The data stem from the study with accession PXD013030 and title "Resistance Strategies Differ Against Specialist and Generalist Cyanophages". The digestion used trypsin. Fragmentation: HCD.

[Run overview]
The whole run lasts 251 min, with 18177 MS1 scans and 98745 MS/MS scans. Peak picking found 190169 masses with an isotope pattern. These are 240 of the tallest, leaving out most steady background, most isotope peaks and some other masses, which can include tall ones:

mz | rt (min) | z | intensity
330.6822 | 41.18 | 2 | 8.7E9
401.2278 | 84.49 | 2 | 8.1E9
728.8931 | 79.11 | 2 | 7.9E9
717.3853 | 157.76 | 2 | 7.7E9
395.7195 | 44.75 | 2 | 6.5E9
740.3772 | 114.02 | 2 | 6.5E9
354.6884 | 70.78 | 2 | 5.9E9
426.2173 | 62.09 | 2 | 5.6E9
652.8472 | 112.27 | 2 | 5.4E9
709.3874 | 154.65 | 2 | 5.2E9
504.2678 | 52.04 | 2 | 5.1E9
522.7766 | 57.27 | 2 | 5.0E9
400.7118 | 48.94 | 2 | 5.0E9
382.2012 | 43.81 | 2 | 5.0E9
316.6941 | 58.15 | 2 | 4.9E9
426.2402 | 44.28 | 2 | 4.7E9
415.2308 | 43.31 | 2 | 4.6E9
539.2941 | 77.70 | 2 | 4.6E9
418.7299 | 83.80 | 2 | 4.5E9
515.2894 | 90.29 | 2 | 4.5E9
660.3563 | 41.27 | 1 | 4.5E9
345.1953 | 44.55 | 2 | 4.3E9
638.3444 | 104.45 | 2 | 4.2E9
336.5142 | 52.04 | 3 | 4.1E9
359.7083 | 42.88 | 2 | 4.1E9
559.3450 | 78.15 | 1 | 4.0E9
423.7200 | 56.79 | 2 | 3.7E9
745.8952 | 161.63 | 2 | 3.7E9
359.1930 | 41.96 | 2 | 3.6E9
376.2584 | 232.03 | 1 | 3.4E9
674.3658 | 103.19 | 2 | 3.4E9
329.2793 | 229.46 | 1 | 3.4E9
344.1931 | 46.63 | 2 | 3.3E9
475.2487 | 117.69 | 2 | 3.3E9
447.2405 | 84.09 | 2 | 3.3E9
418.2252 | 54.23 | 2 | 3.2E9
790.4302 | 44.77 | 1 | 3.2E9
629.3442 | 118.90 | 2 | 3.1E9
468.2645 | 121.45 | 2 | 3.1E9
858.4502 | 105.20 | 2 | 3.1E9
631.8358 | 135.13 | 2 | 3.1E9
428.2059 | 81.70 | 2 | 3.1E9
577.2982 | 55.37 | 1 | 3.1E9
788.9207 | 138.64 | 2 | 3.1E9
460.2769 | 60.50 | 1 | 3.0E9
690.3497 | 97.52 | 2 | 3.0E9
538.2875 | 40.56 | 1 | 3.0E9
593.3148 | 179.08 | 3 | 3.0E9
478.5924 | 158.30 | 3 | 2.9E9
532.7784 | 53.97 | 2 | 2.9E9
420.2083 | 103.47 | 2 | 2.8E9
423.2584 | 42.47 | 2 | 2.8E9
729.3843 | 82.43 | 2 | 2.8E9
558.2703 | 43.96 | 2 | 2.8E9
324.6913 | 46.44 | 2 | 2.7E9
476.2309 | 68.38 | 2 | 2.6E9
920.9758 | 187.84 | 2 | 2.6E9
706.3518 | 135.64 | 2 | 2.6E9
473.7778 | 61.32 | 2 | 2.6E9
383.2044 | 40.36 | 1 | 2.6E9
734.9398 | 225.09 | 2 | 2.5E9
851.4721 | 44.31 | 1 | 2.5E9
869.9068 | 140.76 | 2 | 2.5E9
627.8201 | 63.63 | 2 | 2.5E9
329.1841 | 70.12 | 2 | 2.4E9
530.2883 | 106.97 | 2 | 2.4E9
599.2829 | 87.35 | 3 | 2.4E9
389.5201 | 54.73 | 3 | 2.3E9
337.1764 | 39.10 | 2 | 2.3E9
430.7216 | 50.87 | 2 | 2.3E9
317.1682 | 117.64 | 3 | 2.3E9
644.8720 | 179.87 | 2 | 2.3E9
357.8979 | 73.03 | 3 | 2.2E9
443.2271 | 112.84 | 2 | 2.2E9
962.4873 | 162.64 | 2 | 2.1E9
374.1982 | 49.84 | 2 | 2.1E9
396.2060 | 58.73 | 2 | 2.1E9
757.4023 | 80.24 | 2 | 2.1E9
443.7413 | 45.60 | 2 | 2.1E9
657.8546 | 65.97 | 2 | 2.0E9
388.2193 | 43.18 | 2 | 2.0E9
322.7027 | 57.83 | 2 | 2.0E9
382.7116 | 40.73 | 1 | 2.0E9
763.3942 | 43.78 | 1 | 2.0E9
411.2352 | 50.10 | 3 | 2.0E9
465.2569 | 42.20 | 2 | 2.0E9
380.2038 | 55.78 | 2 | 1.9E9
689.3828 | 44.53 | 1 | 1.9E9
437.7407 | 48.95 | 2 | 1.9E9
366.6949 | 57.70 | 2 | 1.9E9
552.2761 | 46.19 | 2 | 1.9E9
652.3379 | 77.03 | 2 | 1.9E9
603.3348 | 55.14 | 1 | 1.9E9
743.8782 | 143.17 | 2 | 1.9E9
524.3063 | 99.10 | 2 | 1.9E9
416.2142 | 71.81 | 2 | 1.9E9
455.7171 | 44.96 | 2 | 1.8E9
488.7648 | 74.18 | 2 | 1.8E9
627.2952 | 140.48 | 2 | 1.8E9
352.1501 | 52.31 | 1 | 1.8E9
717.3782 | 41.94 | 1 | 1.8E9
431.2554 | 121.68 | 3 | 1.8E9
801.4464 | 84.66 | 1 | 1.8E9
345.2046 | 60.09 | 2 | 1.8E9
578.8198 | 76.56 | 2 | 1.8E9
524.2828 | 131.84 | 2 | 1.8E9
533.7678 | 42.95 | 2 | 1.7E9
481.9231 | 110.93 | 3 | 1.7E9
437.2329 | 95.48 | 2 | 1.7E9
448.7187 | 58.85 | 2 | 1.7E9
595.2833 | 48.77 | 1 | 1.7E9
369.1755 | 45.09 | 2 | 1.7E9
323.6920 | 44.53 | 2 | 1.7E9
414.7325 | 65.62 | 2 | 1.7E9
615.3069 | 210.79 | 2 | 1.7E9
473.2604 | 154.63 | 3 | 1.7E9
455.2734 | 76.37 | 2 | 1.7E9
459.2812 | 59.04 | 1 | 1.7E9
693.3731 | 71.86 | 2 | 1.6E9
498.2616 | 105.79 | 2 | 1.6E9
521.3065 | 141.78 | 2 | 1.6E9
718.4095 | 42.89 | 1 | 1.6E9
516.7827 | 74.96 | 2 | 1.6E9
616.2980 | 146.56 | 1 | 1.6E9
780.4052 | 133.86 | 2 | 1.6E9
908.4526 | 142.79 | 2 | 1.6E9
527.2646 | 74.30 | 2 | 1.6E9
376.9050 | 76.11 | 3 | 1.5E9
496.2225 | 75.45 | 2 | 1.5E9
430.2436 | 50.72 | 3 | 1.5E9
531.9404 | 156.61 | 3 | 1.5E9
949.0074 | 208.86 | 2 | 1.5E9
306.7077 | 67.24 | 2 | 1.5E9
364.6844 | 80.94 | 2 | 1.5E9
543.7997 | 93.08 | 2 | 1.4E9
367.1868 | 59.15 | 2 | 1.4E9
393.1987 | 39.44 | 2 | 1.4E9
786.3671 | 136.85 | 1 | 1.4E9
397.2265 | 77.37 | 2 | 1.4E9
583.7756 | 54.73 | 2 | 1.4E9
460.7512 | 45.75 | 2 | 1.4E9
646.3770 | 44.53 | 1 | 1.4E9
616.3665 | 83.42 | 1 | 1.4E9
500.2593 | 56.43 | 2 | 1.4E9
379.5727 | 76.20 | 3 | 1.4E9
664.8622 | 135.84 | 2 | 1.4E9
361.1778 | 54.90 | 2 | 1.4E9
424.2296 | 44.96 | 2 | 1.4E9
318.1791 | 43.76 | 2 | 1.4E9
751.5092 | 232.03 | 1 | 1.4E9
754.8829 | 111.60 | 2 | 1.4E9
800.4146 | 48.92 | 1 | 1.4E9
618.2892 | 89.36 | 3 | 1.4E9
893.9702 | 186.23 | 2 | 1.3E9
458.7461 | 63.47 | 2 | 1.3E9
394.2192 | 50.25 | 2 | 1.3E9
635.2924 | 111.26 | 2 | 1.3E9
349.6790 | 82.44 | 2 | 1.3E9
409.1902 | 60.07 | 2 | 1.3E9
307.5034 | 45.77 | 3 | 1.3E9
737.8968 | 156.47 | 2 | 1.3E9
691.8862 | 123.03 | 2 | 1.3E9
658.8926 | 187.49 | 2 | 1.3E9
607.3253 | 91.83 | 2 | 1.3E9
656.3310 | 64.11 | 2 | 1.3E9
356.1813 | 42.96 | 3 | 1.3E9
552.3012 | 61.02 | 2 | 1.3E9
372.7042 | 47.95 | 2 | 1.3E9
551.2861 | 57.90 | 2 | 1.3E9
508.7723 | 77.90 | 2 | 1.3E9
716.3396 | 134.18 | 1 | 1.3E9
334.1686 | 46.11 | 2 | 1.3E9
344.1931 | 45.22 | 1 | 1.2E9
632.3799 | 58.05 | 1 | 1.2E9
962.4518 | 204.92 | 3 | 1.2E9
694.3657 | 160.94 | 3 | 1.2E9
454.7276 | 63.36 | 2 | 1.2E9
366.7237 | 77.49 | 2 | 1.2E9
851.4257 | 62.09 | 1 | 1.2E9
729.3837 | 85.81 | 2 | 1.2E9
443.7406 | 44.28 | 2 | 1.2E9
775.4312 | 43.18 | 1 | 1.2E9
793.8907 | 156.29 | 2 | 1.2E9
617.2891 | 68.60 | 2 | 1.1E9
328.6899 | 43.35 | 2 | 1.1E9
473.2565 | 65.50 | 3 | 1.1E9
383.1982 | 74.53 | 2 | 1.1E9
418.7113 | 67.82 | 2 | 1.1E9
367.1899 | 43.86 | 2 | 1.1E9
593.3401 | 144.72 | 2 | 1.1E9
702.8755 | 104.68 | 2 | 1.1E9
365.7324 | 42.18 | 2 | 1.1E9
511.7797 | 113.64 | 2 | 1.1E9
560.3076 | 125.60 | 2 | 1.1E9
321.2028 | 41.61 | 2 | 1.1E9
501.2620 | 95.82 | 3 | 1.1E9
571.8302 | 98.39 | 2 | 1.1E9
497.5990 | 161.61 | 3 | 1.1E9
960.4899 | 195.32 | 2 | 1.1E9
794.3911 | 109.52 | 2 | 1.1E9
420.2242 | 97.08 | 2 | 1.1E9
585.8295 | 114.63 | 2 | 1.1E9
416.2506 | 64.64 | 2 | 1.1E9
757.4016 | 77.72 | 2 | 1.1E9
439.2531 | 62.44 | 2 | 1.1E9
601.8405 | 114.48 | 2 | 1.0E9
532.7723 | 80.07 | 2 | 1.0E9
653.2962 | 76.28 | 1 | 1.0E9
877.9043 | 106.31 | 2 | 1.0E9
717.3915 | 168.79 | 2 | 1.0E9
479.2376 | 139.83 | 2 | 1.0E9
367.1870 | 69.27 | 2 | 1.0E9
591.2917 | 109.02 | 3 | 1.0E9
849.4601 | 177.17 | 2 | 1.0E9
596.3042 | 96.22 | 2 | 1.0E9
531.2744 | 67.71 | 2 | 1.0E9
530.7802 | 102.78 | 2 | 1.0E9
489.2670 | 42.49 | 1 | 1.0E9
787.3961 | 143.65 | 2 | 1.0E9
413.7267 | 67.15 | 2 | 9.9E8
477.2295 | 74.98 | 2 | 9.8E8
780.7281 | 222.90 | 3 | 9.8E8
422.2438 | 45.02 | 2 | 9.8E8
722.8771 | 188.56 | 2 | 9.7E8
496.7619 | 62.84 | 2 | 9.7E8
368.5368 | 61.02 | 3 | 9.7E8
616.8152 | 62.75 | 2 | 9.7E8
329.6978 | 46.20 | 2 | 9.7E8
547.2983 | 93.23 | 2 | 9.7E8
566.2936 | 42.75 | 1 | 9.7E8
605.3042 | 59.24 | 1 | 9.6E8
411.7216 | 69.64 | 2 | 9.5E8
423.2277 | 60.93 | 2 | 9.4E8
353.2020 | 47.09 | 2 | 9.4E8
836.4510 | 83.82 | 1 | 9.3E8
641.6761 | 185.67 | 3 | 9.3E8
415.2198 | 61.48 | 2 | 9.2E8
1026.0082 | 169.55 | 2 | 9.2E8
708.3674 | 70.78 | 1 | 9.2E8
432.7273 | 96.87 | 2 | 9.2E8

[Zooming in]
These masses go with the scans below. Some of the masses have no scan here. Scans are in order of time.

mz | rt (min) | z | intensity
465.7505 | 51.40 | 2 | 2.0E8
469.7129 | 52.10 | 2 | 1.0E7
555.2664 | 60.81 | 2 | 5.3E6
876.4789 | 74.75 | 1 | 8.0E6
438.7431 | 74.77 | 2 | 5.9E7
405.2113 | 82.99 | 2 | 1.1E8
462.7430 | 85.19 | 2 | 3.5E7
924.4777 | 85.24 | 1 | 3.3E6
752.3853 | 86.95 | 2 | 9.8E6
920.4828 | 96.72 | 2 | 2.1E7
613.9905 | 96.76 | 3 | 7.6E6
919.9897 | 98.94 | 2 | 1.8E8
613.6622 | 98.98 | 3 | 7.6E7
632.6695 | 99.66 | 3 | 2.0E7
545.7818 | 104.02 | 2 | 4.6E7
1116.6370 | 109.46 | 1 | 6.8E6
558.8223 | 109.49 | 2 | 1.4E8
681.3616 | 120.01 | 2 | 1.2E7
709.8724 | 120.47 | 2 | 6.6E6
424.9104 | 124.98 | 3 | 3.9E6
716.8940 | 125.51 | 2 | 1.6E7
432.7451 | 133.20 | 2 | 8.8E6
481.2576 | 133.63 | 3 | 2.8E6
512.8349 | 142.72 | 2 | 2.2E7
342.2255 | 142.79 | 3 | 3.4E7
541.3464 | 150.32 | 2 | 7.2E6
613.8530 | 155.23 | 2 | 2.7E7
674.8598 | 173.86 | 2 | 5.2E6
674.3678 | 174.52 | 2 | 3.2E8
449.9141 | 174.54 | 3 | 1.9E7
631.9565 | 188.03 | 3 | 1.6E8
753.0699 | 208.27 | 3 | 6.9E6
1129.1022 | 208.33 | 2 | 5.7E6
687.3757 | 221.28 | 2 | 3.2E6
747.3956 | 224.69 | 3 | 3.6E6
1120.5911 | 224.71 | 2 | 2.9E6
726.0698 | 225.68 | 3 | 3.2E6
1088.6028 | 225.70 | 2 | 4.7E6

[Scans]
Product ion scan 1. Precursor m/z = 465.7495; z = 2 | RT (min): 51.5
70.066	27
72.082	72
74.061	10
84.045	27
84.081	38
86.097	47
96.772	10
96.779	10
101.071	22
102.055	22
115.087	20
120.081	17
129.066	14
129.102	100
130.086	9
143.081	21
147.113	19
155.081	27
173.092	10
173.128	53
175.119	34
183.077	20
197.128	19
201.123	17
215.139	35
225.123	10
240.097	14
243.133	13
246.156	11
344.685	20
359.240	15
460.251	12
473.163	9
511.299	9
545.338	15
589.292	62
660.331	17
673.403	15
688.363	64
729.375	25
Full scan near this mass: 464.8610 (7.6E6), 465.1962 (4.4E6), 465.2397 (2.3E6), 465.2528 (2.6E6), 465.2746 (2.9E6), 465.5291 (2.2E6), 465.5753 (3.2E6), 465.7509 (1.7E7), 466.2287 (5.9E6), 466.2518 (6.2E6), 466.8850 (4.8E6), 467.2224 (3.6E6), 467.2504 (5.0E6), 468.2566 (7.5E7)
Annotation: Imm-V = 72.082 | Imm-E-H2O = 84.045 | Imm-K-NH3 = 84.081 | Imm-L/I = 86.097 | a1 = 102.055 | y1-H2O = 129.102 | y1-NH3 = 130.086 | y1 = 147.113 | y2-NH3 = 201.123 | a2 = 215.139 | b2-H2O = 225.123 | b2 = 243.133 | y7^2+ = 344.685 | y6 = 589.292 | y7 = 688.363
Interpretation: ELVGNEAAK - 0.35; or none of these - 0.65

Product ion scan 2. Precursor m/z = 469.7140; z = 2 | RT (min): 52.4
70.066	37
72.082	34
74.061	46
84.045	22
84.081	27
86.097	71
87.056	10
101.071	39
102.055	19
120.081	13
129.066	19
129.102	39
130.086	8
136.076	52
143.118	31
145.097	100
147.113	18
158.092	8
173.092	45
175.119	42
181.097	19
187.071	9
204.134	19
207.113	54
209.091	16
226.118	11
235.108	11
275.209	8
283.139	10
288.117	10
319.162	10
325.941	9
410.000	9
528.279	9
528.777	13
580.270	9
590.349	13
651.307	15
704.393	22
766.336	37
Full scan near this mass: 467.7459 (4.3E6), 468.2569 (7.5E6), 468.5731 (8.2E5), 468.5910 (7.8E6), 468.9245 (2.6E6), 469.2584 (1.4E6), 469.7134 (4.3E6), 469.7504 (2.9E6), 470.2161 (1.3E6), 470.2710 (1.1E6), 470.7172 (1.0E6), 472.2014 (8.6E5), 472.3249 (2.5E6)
Annotation: a1 = 74.061 | Imm-K-NH3 = 84.081 | Imm-N = 87.056 | Imm-F = 120.081 | y1-H2O = 129.102 | y1-NH3 = 130.086 | a2 = 145.097 | y1 = 147.113 | b2 = 173.092 | y2 = 204.134 | b3 = 288.117 | y3 = 319.162 | y5 = 580.270 | y6 = 651.307 | y7 = 766.336
Interpretation: TADANFDGK - 0.99

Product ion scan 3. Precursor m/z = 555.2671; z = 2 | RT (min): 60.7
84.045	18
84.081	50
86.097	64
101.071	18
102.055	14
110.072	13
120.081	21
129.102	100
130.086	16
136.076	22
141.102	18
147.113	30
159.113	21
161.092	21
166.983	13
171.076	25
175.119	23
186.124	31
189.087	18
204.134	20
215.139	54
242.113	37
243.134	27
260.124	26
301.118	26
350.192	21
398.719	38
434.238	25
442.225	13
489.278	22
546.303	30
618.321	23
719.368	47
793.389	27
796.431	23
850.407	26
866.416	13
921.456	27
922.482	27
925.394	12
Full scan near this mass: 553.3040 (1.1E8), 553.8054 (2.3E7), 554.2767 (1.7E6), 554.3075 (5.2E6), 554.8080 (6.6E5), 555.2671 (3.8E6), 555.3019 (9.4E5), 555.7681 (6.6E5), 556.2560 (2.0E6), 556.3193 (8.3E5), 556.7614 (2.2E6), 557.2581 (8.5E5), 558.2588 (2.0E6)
Annotation: Imm-E-H2O = 84.045 | Imm-E = 102.055 | a2 = 161.092 | b2-H2O = 171.076 | y1 = 175.119 | b2 = 189.087 | b3-H2O = 242.113 | b3 = 260.124 | y5 = 489.278 | y6 = 618.321 | y7 = 719.368 | y8 = 850.407
Interpretation: TSAMTEAAATR - 0.99

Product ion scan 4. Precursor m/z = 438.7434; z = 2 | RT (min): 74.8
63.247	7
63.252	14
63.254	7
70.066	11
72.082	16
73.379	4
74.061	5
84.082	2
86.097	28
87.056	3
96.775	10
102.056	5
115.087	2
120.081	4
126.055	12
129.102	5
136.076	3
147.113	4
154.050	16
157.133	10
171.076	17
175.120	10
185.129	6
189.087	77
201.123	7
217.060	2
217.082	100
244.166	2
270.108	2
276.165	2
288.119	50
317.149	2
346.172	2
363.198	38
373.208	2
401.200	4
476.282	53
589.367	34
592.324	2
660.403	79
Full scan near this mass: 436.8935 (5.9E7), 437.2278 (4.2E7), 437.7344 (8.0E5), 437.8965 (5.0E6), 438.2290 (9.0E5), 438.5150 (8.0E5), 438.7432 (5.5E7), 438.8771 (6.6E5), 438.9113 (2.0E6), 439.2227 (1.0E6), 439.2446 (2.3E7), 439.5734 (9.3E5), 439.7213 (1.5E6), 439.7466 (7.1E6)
Annotation: Imm-T = 74.061 | Imm-L/I = 86.097 | Imm-E = 102.056 | internal AL-CO = 157.133 | y1 = 175.120 | internal AL = 185.129 | a2 = 189.087 | internal LS = 201.123 | b2 = 217.082 | b3-H2O = 270.108 | y2 = 276.165 | b3 = 288.119 | y3-NH3 = 346.172 | y3 = 363.198 | a4 = 373.208 | b4 = 401.200 | y4 = 476.282 | y5 = 589.367 | y6 = 660.403
Interpretation: SEALLSTR - 0.99

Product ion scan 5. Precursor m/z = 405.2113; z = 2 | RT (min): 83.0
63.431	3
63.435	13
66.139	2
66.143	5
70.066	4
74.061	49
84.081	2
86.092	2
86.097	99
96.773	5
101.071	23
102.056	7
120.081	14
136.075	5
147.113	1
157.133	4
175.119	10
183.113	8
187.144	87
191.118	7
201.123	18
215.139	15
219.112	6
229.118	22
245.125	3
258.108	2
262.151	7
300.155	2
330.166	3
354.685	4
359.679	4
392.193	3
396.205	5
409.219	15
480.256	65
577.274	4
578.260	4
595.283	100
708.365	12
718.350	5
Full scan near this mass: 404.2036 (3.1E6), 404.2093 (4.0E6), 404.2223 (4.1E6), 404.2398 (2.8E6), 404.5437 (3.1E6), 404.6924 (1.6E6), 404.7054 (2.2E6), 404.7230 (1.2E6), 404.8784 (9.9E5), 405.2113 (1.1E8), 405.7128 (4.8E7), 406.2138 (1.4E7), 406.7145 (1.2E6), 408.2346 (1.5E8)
Annotation: a1 = 74.061 | Imm-L/I = 86.097 | Imm-Y = 136.075 | y1 = 175.119 | a2 = 187.144 | b2 = 215.139 | internal ADA = 258.108 | internal LAD = 300.155 | y6^2+ = 354.685 | y3-NH3 = 392.193 | precursor-H2O^2+ = 396.205 | y3 = 409.219 | y5-H2O = 577.274 | y5-NH3 = 578.260 | y5 = 595.283 | y6 = 708.365
Interpretation: TLADAYR - 0.60; or TLDAAYR - 0.20; or none of these - 0.20
The peaks leave doubt about the order of one residue pair.

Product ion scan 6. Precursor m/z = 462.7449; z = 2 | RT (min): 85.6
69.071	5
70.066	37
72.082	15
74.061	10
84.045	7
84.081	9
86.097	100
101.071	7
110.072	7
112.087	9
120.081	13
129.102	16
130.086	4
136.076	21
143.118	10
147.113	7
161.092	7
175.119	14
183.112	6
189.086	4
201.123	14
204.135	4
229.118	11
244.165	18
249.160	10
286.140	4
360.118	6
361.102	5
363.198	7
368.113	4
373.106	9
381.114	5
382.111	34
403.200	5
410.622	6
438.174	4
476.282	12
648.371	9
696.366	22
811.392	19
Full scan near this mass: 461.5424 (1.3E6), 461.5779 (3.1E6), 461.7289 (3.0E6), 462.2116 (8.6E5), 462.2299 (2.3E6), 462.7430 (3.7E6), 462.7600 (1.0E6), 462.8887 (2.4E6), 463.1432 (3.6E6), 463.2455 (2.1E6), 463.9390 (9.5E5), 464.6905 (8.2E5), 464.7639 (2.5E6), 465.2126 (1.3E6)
Annotation: Imm-T = 74.061 | Imm-L/I = 86.097 | Imm-R-NH3 = 112.087 | Imm-Y = 136.076 | internal ST-CO = 161.092 | y1 = 175.119 | internal ST = 189.086 | a2 = 201.123 | b2 = 229.118 | b3 = 286.140 | y3 = 363.198 | y4 = 476.282 | y6 = 696.366 | y7 = 811.392
Interpretation: IDGYLSTR - 0.99

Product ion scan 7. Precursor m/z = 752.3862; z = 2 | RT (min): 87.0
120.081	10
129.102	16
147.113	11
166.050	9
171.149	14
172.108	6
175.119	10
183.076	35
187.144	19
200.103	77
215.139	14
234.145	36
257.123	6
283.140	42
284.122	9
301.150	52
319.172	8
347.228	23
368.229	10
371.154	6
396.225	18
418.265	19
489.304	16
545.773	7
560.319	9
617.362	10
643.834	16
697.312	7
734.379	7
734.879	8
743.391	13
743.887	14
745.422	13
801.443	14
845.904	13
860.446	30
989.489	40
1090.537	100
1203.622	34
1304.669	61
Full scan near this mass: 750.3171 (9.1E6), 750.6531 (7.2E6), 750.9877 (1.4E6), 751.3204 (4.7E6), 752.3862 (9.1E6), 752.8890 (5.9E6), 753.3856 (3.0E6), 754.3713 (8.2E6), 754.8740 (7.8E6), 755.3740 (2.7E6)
Annotation: y1-H2O = 129.102 | y1 = 147.113 | a2 = 172.108 | b2-NH3 = 183.076 | internal TL-CO = 187.144 | b2 = 200.103 | internal TL = 215.139 | y2 = 234.145 | internal QQ = 257.123 | b3-H2O = 283.140 | b3-NH3 = 284.122 | b3 = 301.150 | y3 = 347.228 | b4-H2O = 396.225 | y4 = 418.265 | y5 = 489.304 | y10^2+ = 545.773 | y6 = 617.362 | y12-H2O^2+ = 643.834 | y7 = 745.422 | y8 = 860.446 | y9 = 989.489 | y10 = 1090.537 | y11 = 1203.622 | y12 = 1304.669
Interpretation: AQTLTEDQQAALSK - 0.99

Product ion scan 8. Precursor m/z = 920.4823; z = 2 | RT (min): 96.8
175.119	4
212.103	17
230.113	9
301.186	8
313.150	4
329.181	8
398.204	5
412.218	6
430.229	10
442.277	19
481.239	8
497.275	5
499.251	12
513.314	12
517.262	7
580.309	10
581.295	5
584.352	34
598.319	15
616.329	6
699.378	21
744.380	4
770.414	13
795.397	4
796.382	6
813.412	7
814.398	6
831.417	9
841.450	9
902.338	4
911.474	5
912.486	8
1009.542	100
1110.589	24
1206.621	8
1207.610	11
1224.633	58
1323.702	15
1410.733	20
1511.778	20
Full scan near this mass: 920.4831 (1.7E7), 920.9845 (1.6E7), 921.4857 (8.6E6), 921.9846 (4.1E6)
Annotation: y1 = 175.119 | b3-H2O = 212.103 | b3 = 230.113 | a4 = 301.186 | internal NTP = 313.150 | b4 = 329.181 | b5-H2O = 412.218 | b5 = 430.229 | y4 = 442.277 | b6-H2O = 499.251 | y5 = 513.314 | b6 = 517.262 | y6 = 584.352 | b7-H2O = 598.319 | b7 = 616.329 | y7 = 699.378 | y8 = 770.414 | b9-H2O = 813.412 | b9-NH3 = 814.398 | b9 = 831.417 | y9 = 841.450 | precursor-H2O^2+ = 911.474 | y10 = 912.486 | y11 = 1009.542 | y12 = 1110.589 | y13-H2O = 1206.621 | y13-NH3 = 1207.610 | y13 = 1224.633 | y14 = 1323.702 | y15 = 1410.733 | y16 = 1511.778
Interpretation: GTAVTSVNTPAAAN[Deamidated]AAPVAR - 0.99

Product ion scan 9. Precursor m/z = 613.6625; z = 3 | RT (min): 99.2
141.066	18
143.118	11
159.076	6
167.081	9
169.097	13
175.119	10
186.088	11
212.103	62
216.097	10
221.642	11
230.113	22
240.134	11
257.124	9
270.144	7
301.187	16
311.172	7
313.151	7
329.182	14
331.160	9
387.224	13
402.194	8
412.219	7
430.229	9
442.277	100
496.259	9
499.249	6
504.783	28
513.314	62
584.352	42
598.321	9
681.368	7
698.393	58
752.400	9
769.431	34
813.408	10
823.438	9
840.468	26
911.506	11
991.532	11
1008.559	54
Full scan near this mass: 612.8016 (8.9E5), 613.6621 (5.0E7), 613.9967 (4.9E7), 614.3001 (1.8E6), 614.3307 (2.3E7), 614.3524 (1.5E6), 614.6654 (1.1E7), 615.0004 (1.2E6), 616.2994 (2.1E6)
Relative to scan 8, the neutral mass is about 0.98 Da lighter. Shared peaks include that scan's b3, b4, b5, y1, y4, y5 and y6. Moved by the same mass: that scan's y7 to 698.393, y8 to 769.431, y9 to 840.468, y10 to 911.506, y11 to 1008.559.
Annotation: b2-H2O = 141.066 | b2 = 159.076 | internal PA = 169.097 | y1 = 175.119 | internal AN = 186.088 | b3-H2O = 212.103 | internal NT = 216.097 | y4^2+ = 221.642 | b3 = 230.113 | internal PAA = 240.134 | internal AAN = 257.124 | internal TPA = 270.144 | a4 = 301.187 | b4-H2O = 311.172 | internal NTP = 313.151 | b4 = 329.182 | internal VTSV = 387.224 | b5-H2O = 412.219 | b5 = 430.229 | y4 = 442.277 | b6-H2O = 499.249 | y11^2+ = 504.783 | y5 = 513.314 | y6 = 584.352 | b7-H2O = 598.321 | y7-NH3 = 681.368 | y7 = 698.393 | y8-NH3 = 752.400 | y8 = 769.431 | b9-H2O = 813.408 | y9-NH3 = 823.438 | y9 = 840.468 | y10 = 911.506 | y11-NH3 = 991.532 | y11 = 1008.559
Interpretation: GTAVTSVNTPAAANAAPVAR - 0.99

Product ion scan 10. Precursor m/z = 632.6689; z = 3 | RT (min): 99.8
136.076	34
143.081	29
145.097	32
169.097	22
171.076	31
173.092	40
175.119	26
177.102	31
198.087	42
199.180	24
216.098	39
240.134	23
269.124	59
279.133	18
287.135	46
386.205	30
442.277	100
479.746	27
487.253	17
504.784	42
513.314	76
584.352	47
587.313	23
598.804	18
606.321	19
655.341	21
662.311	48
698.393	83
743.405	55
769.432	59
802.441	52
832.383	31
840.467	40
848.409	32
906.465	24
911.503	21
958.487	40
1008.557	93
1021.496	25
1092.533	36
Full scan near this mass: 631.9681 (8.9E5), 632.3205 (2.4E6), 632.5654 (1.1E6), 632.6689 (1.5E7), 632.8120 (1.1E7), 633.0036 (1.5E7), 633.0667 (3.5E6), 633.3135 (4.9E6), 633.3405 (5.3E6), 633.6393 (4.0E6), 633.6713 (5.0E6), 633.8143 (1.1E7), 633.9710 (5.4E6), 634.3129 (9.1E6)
Against scan 9, the neutral mass is about 57.02 Da heavier. The peaks in common include scan 9's y5, y6, y7, y8, y9, y10, y11 and y11^2+. Moved by the same mass: that scan's b2 to 216.098, b3 to 287.135, b4 to 386.205, b5 to 487.253.
Annotation: internal AA = 143.081 | internal TA-CO = 145.097 | internal PA = 169.097 | internal TA = 173.092 | y1 = 175.119 | b2-H2O = 198.087 | b2 = 216.098 | internal PAA = 240.134 | b3-H2O = 269.124 | b3 = 287.135 | b4 = 386.205 | y4 = 442.277 | b5 = 487.253 | y11^2+ = 504.784 | y5 = 513.314 | y6 = 584.352 | b7-H2O = 655.341 | y7 = 698.393 | y8 = 769.432 | y9 = 840.467 | y10 = 911.503 | y11 = 1008.557
Interpretation: [Carbamidomethyl]-GTAVTSVNTPAAANAAPVAR - 0.75; or none of these - 0.25

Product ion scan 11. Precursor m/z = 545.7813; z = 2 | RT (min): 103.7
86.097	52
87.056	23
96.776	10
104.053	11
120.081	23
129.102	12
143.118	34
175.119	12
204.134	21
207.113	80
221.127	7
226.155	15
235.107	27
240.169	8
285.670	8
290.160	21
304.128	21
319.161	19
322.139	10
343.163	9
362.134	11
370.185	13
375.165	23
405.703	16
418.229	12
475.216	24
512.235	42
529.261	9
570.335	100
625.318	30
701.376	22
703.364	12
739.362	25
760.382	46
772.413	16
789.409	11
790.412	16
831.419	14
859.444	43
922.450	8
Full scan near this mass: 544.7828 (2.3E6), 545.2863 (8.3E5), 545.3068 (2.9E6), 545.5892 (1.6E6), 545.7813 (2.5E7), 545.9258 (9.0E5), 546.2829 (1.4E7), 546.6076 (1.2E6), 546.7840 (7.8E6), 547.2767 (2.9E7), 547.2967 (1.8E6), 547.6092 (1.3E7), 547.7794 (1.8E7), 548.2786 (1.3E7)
Annotation: -
Interpretation: unassigned

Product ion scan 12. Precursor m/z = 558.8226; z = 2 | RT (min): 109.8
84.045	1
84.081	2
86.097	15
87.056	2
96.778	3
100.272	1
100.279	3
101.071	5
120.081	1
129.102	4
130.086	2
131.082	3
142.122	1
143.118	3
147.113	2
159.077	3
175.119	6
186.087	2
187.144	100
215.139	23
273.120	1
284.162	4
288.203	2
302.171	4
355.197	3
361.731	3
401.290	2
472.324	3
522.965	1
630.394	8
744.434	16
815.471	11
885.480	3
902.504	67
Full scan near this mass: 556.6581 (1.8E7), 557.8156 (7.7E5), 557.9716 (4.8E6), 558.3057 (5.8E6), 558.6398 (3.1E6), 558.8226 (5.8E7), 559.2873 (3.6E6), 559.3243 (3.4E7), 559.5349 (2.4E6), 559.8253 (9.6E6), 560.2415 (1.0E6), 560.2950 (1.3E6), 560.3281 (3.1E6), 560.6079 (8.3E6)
Annotation: Imm-L/I = 86.097 | Imm-N = 87.056 | internal SA-CO = 131.082 | internal SA = 159.077 | y1 = 175.119 | internal AN = 186.087 | a2 = 187.144 | b2 = 215.139 | internal SAN = 273.120 | b3-H2O = 284.162 | y2 = 288.203 | b3 = 302.171 | b4-H2O = 355.197 | y3 = 401.290 | y4 = 472.324 | y6 = 630.394 | y7 = 744.434 | y8 = 815.471 | y9-NH3 = 885.480 | y9 = 902.504
Interpretation: TISANASAIIR - 0.99

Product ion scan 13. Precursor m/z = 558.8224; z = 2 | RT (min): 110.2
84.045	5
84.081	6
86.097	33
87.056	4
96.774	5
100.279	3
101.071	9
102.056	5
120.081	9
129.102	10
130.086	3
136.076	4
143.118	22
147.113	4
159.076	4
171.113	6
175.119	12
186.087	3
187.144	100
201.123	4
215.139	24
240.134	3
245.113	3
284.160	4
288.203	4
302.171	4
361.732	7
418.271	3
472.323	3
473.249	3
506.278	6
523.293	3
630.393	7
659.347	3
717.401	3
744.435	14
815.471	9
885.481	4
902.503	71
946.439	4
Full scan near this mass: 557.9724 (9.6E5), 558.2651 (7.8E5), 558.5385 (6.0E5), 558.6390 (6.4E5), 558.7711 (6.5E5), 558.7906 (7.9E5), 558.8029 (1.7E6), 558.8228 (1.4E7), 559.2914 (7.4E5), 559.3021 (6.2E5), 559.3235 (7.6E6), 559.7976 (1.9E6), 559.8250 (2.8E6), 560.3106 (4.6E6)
Same precursor as scan 12 and at about the same time. The peaks in common include that scan's b3, y1, y2, y4, y6, y7, y8 and y9.
Annotation: Imm-L/I = 86.097 | Imm-N = 87.056 | internal SA = 159.076 | y1 = 175.119 | internal AN = 186.087 | a2 = 187.144 | internal IS = 201.123 | b2 = 215.139 | b3-H2O = 284.160 | y2 = 288.203 | b3 = 302.171 | y4 = 472.323 | y6 = 630.393 | y7 = 744.435 | y8 = 815.471 | y9-NH3 = 885.481 | y9 = 902.503
Interpretation: TISANASAIIR - 0.99

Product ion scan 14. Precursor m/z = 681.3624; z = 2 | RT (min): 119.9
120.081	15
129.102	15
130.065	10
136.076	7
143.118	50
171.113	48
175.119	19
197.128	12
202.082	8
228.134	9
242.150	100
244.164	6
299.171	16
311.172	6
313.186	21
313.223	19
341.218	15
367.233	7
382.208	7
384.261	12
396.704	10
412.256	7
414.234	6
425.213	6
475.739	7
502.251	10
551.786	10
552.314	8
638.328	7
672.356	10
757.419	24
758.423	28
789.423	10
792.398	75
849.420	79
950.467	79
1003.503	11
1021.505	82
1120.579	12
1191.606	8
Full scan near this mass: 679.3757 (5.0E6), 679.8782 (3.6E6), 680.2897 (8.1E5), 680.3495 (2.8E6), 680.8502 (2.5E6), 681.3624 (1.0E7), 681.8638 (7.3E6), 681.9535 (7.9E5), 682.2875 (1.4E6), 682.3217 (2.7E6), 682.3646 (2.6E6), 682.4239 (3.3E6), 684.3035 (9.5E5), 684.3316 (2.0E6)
Annotation: Imm-F = 120.081 | a2 = 143.118 | b2 = 171.113 | y1 = 175.119 | b3 = 242.150 | a4 = 313.223 | b4 = 341.218 | a5 = 384.261 | y8^2+ = 396.704 | b5 = 412.256 | y9^2+ = 425.213 | y10^2+ = 475.739 | y11-H2O^2+ = 502.251 | y12-H2O^2+ = 551.786 | b7-H2O = 552.314 | y6 = 638.328 | precursor-H2O^2+ = 672.356 | y8 = 792.398 | y9 = 849.420 | y10 = 950.467 | y11-H2O = 1003.503 | y11 = 1021.505 | y12 = 1120.579 | y13 = 1191.606
Interpretation: GLAVATGPGGFTGTR - 0.99

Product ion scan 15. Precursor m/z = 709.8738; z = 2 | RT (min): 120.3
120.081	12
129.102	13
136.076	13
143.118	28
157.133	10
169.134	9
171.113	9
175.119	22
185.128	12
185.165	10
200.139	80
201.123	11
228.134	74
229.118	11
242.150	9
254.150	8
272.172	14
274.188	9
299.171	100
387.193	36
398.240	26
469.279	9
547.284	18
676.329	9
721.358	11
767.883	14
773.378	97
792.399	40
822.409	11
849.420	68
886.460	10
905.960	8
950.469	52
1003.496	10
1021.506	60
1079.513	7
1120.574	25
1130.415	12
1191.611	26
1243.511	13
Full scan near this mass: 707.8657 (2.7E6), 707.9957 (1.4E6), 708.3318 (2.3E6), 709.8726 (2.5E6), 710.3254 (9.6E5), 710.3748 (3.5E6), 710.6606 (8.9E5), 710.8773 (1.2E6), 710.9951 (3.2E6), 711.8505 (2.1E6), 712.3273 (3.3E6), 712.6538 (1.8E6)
Relative to scan 14, the neutral mass is about 57.02 Da heavier. Recurring here: scan 14's y1, y8, y9, y10, y11, y12 and y13. Shifted by that mass: that scan's b2 to 228.134, b3 to 299.171, b4 to 398.240, b5 to 469.279.
Annotation: Imm-F = 120.081 | internal AV-CO = 143.118 | internal LA-CO = 157.133 | internal AV = 171.113 | y1 = 175.119 | internal LA = 185.128 | a2 = 200.139 | b2 = 228.134 | internal AVA = 242.150 | b3 = 299.171 | b4 = 398.240 | b5 = 469.279 | y8 = 792.399 | y9 = 849.420 | y10 = 950.469 | y11-H2O = 1003.496 | y11 = 1021.506 | y12 = 1120.574 | y13 = 1191.611
Interpretation: [Carbamidomethyl]-GLAVATGPGGFTGTR - 0.70; or none of these - 0.30

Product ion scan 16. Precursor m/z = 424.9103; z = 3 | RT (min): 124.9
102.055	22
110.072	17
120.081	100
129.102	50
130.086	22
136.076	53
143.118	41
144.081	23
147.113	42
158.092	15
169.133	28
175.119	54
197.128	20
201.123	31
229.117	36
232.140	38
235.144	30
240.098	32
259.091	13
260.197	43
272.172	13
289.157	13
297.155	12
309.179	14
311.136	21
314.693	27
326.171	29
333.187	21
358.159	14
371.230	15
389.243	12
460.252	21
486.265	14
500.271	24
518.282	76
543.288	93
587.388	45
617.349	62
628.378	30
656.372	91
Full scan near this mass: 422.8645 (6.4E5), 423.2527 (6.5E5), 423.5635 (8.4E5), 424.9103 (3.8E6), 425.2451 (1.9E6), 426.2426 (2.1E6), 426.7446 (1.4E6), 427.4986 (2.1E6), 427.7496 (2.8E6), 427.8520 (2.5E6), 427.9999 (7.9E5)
Annotation: Imm-E = 102.055 | y1-H2O = 129.102 | y1-NH3 = 130.086 | y1 = 147.113 | y2 = 260.197 | y5^2+ = 309.179 | internal VEE = 358.159 | y3-H2O = 371.230 | y3 = 389.243 | b4 = 486.265 | y4-H2O = 500.271 | y4 = 518.282 | b5 = 543.288 | y5 = 617.349 | a6 = 628.378 | b6 = 656.372
Interpretation: TRVEGLVEELK - 0.99

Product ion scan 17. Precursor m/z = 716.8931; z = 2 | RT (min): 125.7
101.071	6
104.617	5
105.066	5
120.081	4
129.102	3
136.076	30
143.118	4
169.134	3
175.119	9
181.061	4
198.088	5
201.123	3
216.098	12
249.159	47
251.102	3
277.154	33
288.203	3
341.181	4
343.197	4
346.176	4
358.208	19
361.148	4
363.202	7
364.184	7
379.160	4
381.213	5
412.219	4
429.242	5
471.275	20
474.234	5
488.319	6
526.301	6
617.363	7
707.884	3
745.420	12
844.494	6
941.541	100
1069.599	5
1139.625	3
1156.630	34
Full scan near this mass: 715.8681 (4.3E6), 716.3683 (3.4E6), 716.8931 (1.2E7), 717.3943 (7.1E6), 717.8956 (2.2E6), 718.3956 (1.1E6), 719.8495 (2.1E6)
Annotation: Imm-Q = 101.071 | Imm-Y = 136.076 | y1 = 175.119 | internal SQ-H2O = 198.088 | internal SL = 201.123 | internal SQ = 216.098 | a2 = 249.159 | internal YS = 251.102 | b2 = 277.154 | y2 = 288.203 | b3-H2O = 346.176 | internal YSQ-H2O = 361.148 | b3 = 364.184 | internal YSQ = 379.160 | internal SQPV = 412.219 | y8^2+ = 471.275 | b4-H2O = 474.234 | y4 = 488.319 | y9-H2O^2+ = 526.301 | y5 = 617.363 | precursor-H2O^2+ = 707.884 | y6 = 745.420 | y7 = 844.494 | y8 = 941.541 | y9 = 1069.599 | y10 = 1156.630
Interpretation: IYSQPVQESLIR - 0.99

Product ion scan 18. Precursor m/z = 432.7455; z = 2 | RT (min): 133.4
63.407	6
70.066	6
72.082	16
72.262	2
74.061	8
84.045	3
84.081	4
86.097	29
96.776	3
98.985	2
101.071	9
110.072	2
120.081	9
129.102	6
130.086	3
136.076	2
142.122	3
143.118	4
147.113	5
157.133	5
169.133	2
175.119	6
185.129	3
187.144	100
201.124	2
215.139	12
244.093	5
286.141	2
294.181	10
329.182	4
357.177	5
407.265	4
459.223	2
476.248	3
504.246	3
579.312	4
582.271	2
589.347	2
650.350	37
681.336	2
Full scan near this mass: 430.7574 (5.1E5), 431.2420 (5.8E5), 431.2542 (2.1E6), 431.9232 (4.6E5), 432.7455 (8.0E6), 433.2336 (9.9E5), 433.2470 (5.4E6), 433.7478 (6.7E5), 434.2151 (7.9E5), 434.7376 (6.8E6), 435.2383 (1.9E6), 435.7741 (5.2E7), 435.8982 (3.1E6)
Annotation: a1 = 74.061 | Imm-K-NH3 = 84.081 | Imm-L/I = 86.097 | Imm-F = 120.081 | y1-H2O = 129.102 | y1-NH3 = 130.086 | y1 = 147.113 | internal IA-CO = 157.133 | internal IA = 185.129 | a2 = 187.144 | b2 = 215.139 | internal AGD = 244.093 | internal GDL = 286.141 | y2 = 294.181 | internal IAGD = 357.177 | y3 = 407.265 | y5 = 579.312 | y6 = 650.350
Interpretation: TIAGDLFK - 0.99

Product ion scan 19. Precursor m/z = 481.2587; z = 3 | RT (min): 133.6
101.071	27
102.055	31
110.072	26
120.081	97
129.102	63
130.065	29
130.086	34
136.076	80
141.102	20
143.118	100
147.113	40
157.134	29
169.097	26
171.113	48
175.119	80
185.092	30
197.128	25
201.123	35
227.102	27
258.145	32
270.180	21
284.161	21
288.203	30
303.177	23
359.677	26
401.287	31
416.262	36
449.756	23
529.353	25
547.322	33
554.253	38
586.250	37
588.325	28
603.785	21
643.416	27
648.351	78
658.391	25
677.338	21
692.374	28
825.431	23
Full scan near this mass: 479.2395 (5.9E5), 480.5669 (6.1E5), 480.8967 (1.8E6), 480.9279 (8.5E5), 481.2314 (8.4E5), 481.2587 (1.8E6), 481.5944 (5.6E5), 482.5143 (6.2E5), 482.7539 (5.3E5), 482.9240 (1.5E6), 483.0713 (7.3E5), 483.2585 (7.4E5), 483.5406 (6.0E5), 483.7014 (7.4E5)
Annotation: Imm-Q = 101.071 | Imm-E = 102.055 | y1 = 175.119 | b2-H2O = 185.092 | b3-H2O = 284.161 | y2 = 303.177 | y3 = 416.262 | y4 = 529.353 | y5 = 658.391
Interpretation: TTVPEPSAELLQR selected as M+1 - 0.85; or none of these - 0.15

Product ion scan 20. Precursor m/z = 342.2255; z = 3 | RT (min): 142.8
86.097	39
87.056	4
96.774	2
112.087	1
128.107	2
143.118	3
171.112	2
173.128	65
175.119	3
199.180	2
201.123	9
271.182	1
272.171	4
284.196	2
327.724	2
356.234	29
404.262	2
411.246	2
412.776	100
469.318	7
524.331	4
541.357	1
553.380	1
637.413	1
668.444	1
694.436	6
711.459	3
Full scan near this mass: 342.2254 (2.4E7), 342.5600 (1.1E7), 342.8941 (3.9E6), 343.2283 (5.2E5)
Annotation: Imm-L/I = 86.097 | Imm-R-NH3 = 112.087 | internal IG-CO = 143.118 | internal IG = 171.112 | a2 = 173.128 | y1 = 175.119 | b2 = 201.123 | y4^2+ = 271.182 | y2 = 272.171 | internal LIG = 284.196 | y5^2+ = 327.724 | y6^2+ = 356.234 | y7-NH3^2+ = 404.262 | y3-NH3 = 411.246 | y7^2+ = 412.776 | y8^2+ = 469.318 | y4-NH3 = 524.331 | y4 = 541.357 | y5-NH3 = 637.413 | y6-NH3 = 694.436 | y6 = 711.459
Interpretation: SLIGLLRPR - 0.99

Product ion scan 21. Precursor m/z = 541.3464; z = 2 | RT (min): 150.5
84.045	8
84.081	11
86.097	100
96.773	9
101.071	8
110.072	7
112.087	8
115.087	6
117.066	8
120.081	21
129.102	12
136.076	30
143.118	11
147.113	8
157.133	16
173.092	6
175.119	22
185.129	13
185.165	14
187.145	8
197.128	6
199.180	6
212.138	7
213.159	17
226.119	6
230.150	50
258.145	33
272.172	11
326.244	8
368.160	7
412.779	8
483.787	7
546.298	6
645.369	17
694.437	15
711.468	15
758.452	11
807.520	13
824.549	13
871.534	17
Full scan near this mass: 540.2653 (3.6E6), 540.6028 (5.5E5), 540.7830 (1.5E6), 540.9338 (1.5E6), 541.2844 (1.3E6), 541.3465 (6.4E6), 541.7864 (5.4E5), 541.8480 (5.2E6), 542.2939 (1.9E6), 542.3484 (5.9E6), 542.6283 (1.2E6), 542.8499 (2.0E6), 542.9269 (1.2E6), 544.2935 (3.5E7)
Compared with scan 20, the neutral mass is about 57.02 Da heavier. Recurring here: that scan's y1, y2, y6 and y7^2+. Shifted by that mass: that scan's b2 to 258.145.
Annotation: Imm-L/I = 86.097 | Imm-R-NH3 = 112.087 | a1 = 117.066 | y1 = 175.119 | a2 = 230.150 | b2 = 258.145 | y2 = 272.172 | y7^2+ = 412.779 | y6-NH3 = 694.437 | y6 = 711.468 | y7-NH3 = 807.520 | y7 = 824.549
Interpretation: [Carbamidomethyl]-SLIGLLRPR - 0.60; or none of these - 0.40

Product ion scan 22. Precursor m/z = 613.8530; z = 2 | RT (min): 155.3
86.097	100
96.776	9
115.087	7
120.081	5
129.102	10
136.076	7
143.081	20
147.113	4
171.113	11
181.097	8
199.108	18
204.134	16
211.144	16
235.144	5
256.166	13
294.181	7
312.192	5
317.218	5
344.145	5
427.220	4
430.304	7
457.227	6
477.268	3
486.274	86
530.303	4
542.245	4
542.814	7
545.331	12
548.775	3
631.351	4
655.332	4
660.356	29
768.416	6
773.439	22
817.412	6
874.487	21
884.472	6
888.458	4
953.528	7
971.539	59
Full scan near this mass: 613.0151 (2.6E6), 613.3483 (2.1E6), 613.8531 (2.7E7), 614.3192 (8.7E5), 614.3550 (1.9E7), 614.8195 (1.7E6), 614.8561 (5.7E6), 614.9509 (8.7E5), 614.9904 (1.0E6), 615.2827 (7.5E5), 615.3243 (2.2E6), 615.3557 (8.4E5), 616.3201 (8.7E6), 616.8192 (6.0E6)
Annotation: Imm-L/I = 86.097 | a2 = 115.087 | y1-H2O = 129.102 | b2 = 143.081 | y1 = 147.113 | internal IG = 171.113 | internal PT-H2O = 181.097 | internal PT = 199.108 | y2 = 204.134 | internal LP = 211.144 | b3 = 256.166 | internal LPT-H2O = 294.181 | internal LPT = 312.192 | y3 = 317.218 | internal IN[Deamidated]D = 344.145 | internal PTIN[Deamidated] = 427.220 | y4 = 430.304 | internal IN[Deamidated]DL = 457.227 | y9-H2O^2+ = 477.268 | y9^2+ = 486.274 | internal PTIN[Deamidated]D = 542.245 | y10^2+ = 542.814 | y5 = 545.331 | internal PTIN[Deamidated]DL = 655.332 | y6 = 660.356 | y7 = 773.439 | y8 = 874.487 | y9-H2O = 953.528 | y9 = 971.539
Interpretation: AALPTIN[Deamidated]DLIGK - 0.99

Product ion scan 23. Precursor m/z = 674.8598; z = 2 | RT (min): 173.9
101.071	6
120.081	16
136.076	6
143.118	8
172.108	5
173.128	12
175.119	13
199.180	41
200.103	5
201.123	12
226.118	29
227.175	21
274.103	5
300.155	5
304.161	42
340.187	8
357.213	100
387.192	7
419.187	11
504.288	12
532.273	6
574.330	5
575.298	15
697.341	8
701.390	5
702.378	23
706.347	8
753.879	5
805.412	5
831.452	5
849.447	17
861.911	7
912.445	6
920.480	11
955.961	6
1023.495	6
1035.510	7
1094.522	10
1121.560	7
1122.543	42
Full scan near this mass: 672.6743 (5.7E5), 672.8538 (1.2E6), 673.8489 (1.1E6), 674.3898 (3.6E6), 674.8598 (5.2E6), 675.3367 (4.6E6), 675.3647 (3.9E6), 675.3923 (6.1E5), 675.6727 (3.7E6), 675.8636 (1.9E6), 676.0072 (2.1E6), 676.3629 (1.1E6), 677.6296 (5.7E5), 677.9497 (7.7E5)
Annotation: Imm-F = 120.081 | internal LS-CO = 173.128 | y1 = 175.119 | a2 = 199.180 | internal LS = 201.123 | b2 = 227.175 | internal SDA = 274.103 | y2 = 304.161 | y3 = 419.187 | y4 = 532.273 | y6 = 702.378 | y7 = 849.447 | y8 = 920.480 | y9 = 1035.510 | y10 = 1122.543
Interpretation: ILSDAFGLIN[Deamidated]ER - 0.99

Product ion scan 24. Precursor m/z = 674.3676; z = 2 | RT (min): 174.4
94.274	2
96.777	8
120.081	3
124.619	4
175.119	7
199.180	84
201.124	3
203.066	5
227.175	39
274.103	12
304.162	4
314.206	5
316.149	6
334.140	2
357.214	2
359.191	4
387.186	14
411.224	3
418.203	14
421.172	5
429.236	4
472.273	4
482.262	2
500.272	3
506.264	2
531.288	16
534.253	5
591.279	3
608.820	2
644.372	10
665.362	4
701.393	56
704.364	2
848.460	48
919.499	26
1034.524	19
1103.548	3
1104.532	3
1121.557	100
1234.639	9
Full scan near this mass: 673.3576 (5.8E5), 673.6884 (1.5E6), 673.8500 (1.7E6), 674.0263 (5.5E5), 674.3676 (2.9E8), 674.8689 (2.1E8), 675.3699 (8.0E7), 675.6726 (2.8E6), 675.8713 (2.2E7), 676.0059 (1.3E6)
Relative to scan 23, the neutral mass is about 0.98 Da lighter. The peaks in common include that scan's b2, y1 and y2. Moved by the same mass: that scan's y3 to 418.203, y4 to 531.288, y6 to 701.393, y7 to 848.460, y8 to 919.499.
Annotation: Imm-F = 120.081 | y1 = 175.119 | a2 = 199.180 | internal LS = 201.124 | internal SD = 203.066 | b2 = 227.175 | internal SDA = 274.103 | y2 = 304.162 | b3 = 314.206 | internal LSD = 316.149 | internal DAF = 334.140 | internal LSDA = 387.186 | b4-H2O = 411.224 | y3 = 418.203 | internal SDAF = 421.172 | b4 = 429.236 | a5 = 472.273 | b5-H2O = 482.262 | b5 = 500.272 | y4 = 531.288 | y11-H2O^2+ = 608.820 | y5 = 644.372 | precursor-H2O^2+ = 665.362 | y6 = 701.393 | b7 = 704.364 | y7 = 848.460 | y8 = 919.499 | y9 = 1034.524 | y10-H2O = 1103.548 | y10-NH3 = 1104.532 | y10 = 1121.557 | y11 = 1234.639
Interpretation: ILSDAFGLINER - 0.99

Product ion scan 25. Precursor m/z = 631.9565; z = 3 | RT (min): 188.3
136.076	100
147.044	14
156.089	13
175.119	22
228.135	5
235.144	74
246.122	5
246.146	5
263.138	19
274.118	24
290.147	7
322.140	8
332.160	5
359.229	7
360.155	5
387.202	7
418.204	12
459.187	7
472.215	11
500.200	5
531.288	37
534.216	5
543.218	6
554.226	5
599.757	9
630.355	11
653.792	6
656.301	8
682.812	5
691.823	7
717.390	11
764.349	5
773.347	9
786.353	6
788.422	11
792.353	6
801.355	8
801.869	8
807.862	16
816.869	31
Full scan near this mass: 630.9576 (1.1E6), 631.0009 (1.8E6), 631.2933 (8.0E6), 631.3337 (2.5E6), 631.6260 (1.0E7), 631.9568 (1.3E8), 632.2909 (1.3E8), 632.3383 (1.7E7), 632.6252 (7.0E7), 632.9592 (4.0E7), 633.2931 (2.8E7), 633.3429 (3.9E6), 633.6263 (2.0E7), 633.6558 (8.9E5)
Annotation: -
Interpretation: not identified

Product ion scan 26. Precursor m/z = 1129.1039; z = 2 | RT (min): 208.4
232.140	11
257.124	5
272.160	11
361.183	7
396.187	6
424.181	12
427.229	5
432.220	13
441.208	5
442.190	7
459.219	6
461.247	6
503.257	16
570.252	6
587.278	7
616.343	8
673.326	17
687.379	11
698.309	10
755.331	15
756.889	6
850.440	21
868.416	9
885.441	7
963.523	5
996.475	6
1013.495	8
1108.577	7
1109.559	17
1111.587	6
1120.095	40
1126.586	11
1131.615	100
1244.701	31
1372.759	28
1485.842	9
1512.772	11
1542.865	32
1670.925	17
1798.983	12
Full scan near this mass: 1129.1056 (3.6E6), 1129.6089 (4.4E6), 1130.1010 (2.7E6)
Annotation: y2 = 232.140 | internal QQ = 257.124 | y3 = 361.183 | internal QQGL = 427.229 | y4 = 432.220 | b5-H2O = 441.208 | b5-NH3 = 442.190 | b5 = 459.219 | y5 = 503.257 | b6-NH3 = 570.252 | b6 = 587.278 | y6 = 616.343 | y7 = 687.379 | b7-NH3 = 698.309 | b8-NH3 = 755.331 | y8 = 850.440 | b9-NH3 = 868.416 | b9 = 885.441 | y9 = 963.523 | b10-NH3 = 996.475 | b10 = 1013.495 | b11-H2O = 1108.577 | b11-NH3 = 1109.559 | precursor-H2O^2+ = 1120.095 | b11 = 1126.586 | y11 = 1131.615 | y12 = 1244.701 | y13 = 1372.759 | y14 = 1485.842 | y15 = 1542.865 | y16 = 1670.925 | y17 = 1798.983
Interpretation: QGSSVQQGLQLPAIYALAAEGR - 0.99

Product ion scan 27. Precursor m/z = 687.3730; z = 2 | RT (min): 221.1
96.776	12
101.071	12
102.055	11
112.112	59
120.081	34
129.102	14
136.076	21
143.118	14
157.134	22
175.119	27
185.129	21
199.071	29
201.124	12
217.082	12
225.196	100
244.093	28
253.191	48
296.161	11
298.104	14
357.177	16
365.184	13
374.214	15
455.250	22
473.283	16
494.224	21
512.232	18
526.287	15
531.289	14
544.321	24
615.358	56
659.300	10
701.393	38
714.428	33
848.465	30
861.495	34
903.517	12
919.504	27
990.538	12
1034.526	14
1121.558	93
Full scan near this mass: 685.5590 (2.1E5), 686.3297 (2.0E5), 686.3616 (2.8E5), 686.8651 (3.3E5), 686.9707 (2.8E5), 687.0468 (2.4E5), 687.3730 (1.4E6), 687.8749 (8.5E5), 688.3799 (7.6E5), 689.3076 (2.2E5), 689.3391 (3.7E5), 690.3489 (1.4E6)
Compared with scan 24, this peptide measures about 26.01 Da heavier. Shared peaks include scan 24's y1, y4, y6, y7, y8, y9 and y10. Moved by the same mass: scan 24's b2 to 253.191, b4 to 455.250, b5 to 526.287.
Annotation: Imm-E = 102.055 | a1 = 112.112 | Imm-F = 120.081 | y1 = 175.119 | internal LS = 201.124 | a2 = 225.196 | internal NE = 244.093 | b2 = 253.191 | internal INE = 357.177 | b4 = 455.250 | b5 = 526.287 | y4 = 531.289 | y6 = 701.393 | y7 = 848.465 | y8 = 919.504 | y9 = 1034.526 | y10 = 1121.558
Interpretation: [Delta:H(2)C(2)]-ILSDAFGLINER - 0.80; or none of these - 0.20

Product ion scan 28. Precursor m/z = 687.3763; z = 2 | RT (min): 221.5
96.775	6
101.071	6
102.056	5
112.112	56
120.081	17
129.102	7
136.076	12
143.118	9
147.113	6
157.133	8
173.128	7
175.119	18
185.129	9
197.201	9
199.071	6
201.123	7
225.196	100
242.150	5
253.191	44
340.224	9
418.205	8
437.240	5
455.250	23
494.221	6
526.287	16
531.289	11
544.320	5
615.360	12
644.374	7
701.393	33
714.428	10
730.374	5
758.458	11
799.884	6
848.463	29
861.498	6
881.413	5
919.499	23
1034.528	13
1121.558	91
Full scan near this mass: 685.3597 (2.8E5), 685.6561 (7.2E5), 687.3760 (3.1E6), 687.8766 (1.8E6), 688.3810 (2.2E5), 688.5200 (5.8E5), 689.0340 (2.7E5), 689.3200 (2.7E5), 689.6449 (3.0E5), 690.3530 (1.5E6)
Against scan 24, this peptide measures about 26.02 Da heavier. The peaks in common include scan 24's y3, y4, y5, y6, y7, y8, y9 and y10. Shifted by that mass: scan 24's b2 to 253.191, b3 to 340.224, b4 to 455.250, b5 to 526.287, b7 to 730.374.
Annotation: Imm-E = 102.056 | a1 = 112.112 | Imm-F = 120.081 | internal LS-CO = 173.128 | y1 = 175.119 | internal LS = 201.123 | a2 = 225.196 | b2 = 253.191 | b3 = 340.224 | y3 = 418.205 | b4-H2O = 437.240 | b4 = 455.250 | b5 = 526.287 | y4 = 531.289 | y5 = 644.374 | y6 = 701.393 | b7 = 730.374 | y7 = 848.463 | y8 = 919.499 | y9 = 1034.528 | y10 = 1121.558
Interpretation: [Delta:H(2)C(2)]-ILSDAFGLINER - 0.85; or none of these - 0.15

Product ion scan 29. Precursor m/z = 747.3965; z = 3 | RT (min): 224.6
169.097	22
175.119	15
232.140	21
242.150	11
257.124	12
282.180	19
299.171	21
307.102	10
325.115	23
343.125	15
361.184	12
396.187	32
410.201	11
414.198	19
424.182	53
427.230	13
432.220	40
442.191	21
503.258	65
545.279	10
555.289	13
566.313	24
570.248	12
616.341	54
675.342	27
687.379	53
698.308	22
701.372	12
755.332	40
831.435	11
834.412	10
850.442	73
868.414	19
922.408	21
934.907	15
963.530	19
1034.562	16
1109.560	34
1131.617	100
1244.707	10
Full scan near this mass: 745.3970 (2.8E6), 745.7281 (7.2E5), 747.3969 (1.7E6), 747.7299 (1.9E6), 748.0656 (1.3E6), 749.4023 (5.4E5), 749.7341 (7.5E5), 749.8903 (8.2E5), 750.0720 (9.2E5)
Compared with scan 26, this peptide measures about 17.03 Da lighter. Recurring here: that scan's y4, y5, y6, y7, y8, y9, y11 and y12. Moved by the same mass: scan 26's b5 to 442.191, b6 to 570.248, b9 to 868.414, b11 to 1109.560.
Annotation: internal PA = 169.097 | y1 = 175.119 | y2 = 232.140 | internal LQ = 242.150 | internal QQ = 257.124 | internal LPA = 282.180 | internal QGL = 299.171 | b4-H2O = 325.115 | b4 = 343.125 | y3 = 361.184 | a5 = 414.198 | b5-H2O = 424.182 | internal QQGL = 427.230 | y4 = 432.220 | b5 = 442.191 | y5 = 503.258 | y11^2+ = 566.313 | b6 = 570.248 | y6 = 616.341 | y7 = 687.379 | b7 = 698.308 | b8 = 755.332 | y8 = 850.442 | b9 = 868.414 | y9 = 963.530 | y10 = 1034.562 | b11 = 1109.560 | y11 = 1131.617 | y12 = 1244.707
Interpretation: [Gln->pyro-Glu]-QGSSVQQGLQLPAIYALAAEGR - 0.99

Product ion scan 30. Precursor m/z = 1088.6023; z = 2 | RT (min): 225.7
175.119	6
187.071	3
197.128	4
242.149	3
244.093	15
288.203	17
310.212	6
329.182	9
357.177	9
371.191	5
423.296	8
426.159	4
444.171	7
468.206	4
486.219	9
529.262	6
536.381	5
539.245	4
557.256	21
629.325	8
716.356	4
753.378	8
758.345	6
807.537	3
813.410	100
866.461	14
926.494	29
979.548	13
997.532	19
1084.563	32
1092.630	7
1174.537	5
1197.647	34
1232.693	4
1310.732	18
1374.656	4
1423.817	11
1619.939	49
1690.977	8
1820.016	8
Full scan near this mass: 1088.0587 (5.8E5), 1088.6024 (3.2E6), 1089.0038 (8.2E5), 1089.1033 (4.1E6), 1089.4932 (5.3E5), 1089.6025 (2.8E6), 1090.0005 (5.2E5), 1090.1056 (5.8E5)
Annotation: y1 = 175.119 | b2 = 187.071 | internal PV = 197.128 | internal AGI = 242.149 | b3 = 244.093 | y2 = 288.203 | internal PVL = 310.212 | a4 = 329.182 | b4 = 357.177 | internal AGIE = 371.191 | internal PVLI = 423.296 | b5-H2O = 468.206 | b5 = 486.219 | a6 = 529.262 | internal PVLIL = 536.381 | b6-H2O = 539.245 | b6 = 557.256 | y5 = 629.325 | y6 = 716.356 | b8 = 753.378 | y7 = 813.410 | b9 = 866.461 | y8 = 926.494 | b10 = 979.548 | y9 = 997.532 | y10 = 1084.563 | b11 = 1092.630 | y11 = 1197.647 | b13-H2O = 1232.693 | y12 = 1310.732 | y13 = 1423.817 | y15 = 1619.939 | y16 = 1690.977 | y17 = 1820.016
Interpretation: DAGIEAPVLILSALPSPEDLR - 0.99

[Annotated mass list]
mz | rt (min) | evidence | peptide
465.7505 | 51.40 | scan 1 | ELVGNEAAK (only a guess)
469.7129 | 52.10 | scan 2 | TADANFDGK
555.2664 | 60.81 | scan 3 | TSAMTEAAATR
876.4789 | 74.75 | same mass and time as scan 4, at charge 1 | SEALLSTR
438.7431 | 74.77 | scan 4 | SEALLSTR
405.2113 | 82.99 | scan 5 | TLADAYR (uncertain)
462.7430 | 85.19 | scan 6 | IDGYLSTR
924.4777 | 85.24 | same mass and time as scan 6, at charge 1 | IDGYLSTR
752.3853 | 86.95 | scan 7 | AQTLTEDQQAALSK
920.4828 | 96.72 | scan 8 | GTAVTSVNTPAAAN[Deamidated]AAPVAR
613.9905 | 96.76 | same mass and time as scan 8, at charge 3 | GTAVTSVNTPAAAN[Deamidated]AAPVAR
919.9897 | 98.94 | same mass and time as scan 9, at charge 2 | GTAVTSVNTPAAANAAPVAR
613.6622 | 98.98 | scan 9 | GTAVTSVNTPAAANAAPVAR
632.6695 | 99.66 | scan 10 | [Carbamidomethyl]-GTAVTSVNTPAAANAAPVAR (uncertain)
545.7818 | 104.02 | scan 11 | unknown
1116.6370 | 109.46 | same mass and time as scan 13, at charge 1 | TISANASAIIR
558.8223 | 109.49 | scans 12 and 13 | TISANASAIIR
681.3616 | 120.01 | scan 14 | GLAVATGPGGFTGTR
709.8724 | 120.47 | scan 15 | [Carbamidomethyl]-GLAVATGPGGFTGTR (uncertain)
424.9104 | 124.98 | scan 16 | TRVEGLVEELK
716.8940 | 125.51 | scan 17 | IYSQPVQESLIR
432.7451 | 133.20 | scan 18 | TIAGDLFK
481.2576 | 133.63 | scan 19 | TTVPEPSAELLQR selected as M+1
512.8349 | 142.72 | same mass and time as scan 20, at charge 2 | SLIGLLRPR
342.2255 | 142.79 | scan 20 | SLIGLLRPR
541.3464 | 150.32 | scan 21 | [Carbamidomethyl]-SLIGLLRPR (uncertain)
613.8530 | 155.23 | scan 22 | AALPTIN[Deamidated]DLIGK
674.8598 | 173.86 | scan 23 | ILSDAFGLIN[Deamidated]ER
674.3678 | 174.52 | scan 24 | ILSDAFGLINER
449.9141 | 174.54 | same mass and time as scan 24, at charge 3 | ILSDAFGLINER
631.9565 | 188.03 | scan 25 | unknown
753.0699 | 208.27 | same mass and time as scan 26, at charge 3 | QGSSVQQGLQLPAIYALAAEGR
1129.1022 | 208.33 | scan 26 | QGSSVQQGLQLPAIYALAAEGR
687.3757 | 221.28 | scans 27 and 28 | [Delta:H(2)C(2)]-ILSDAFGLINER
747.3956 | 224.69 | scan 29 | [Gln->pyro-Glu]-QGSSVQQGLQLPAIYALAAEGR
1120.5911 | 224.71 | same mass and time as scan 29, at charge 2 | [Gln->pyro-Glu]-QGSSVQQGLQLPAIYALAAEGR
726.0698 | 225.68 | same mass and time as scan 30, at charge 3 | DAGIEAPVLILSALPSPEDLR
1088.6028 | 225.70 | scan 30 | DAGIEAPVLILSALPSPEDLR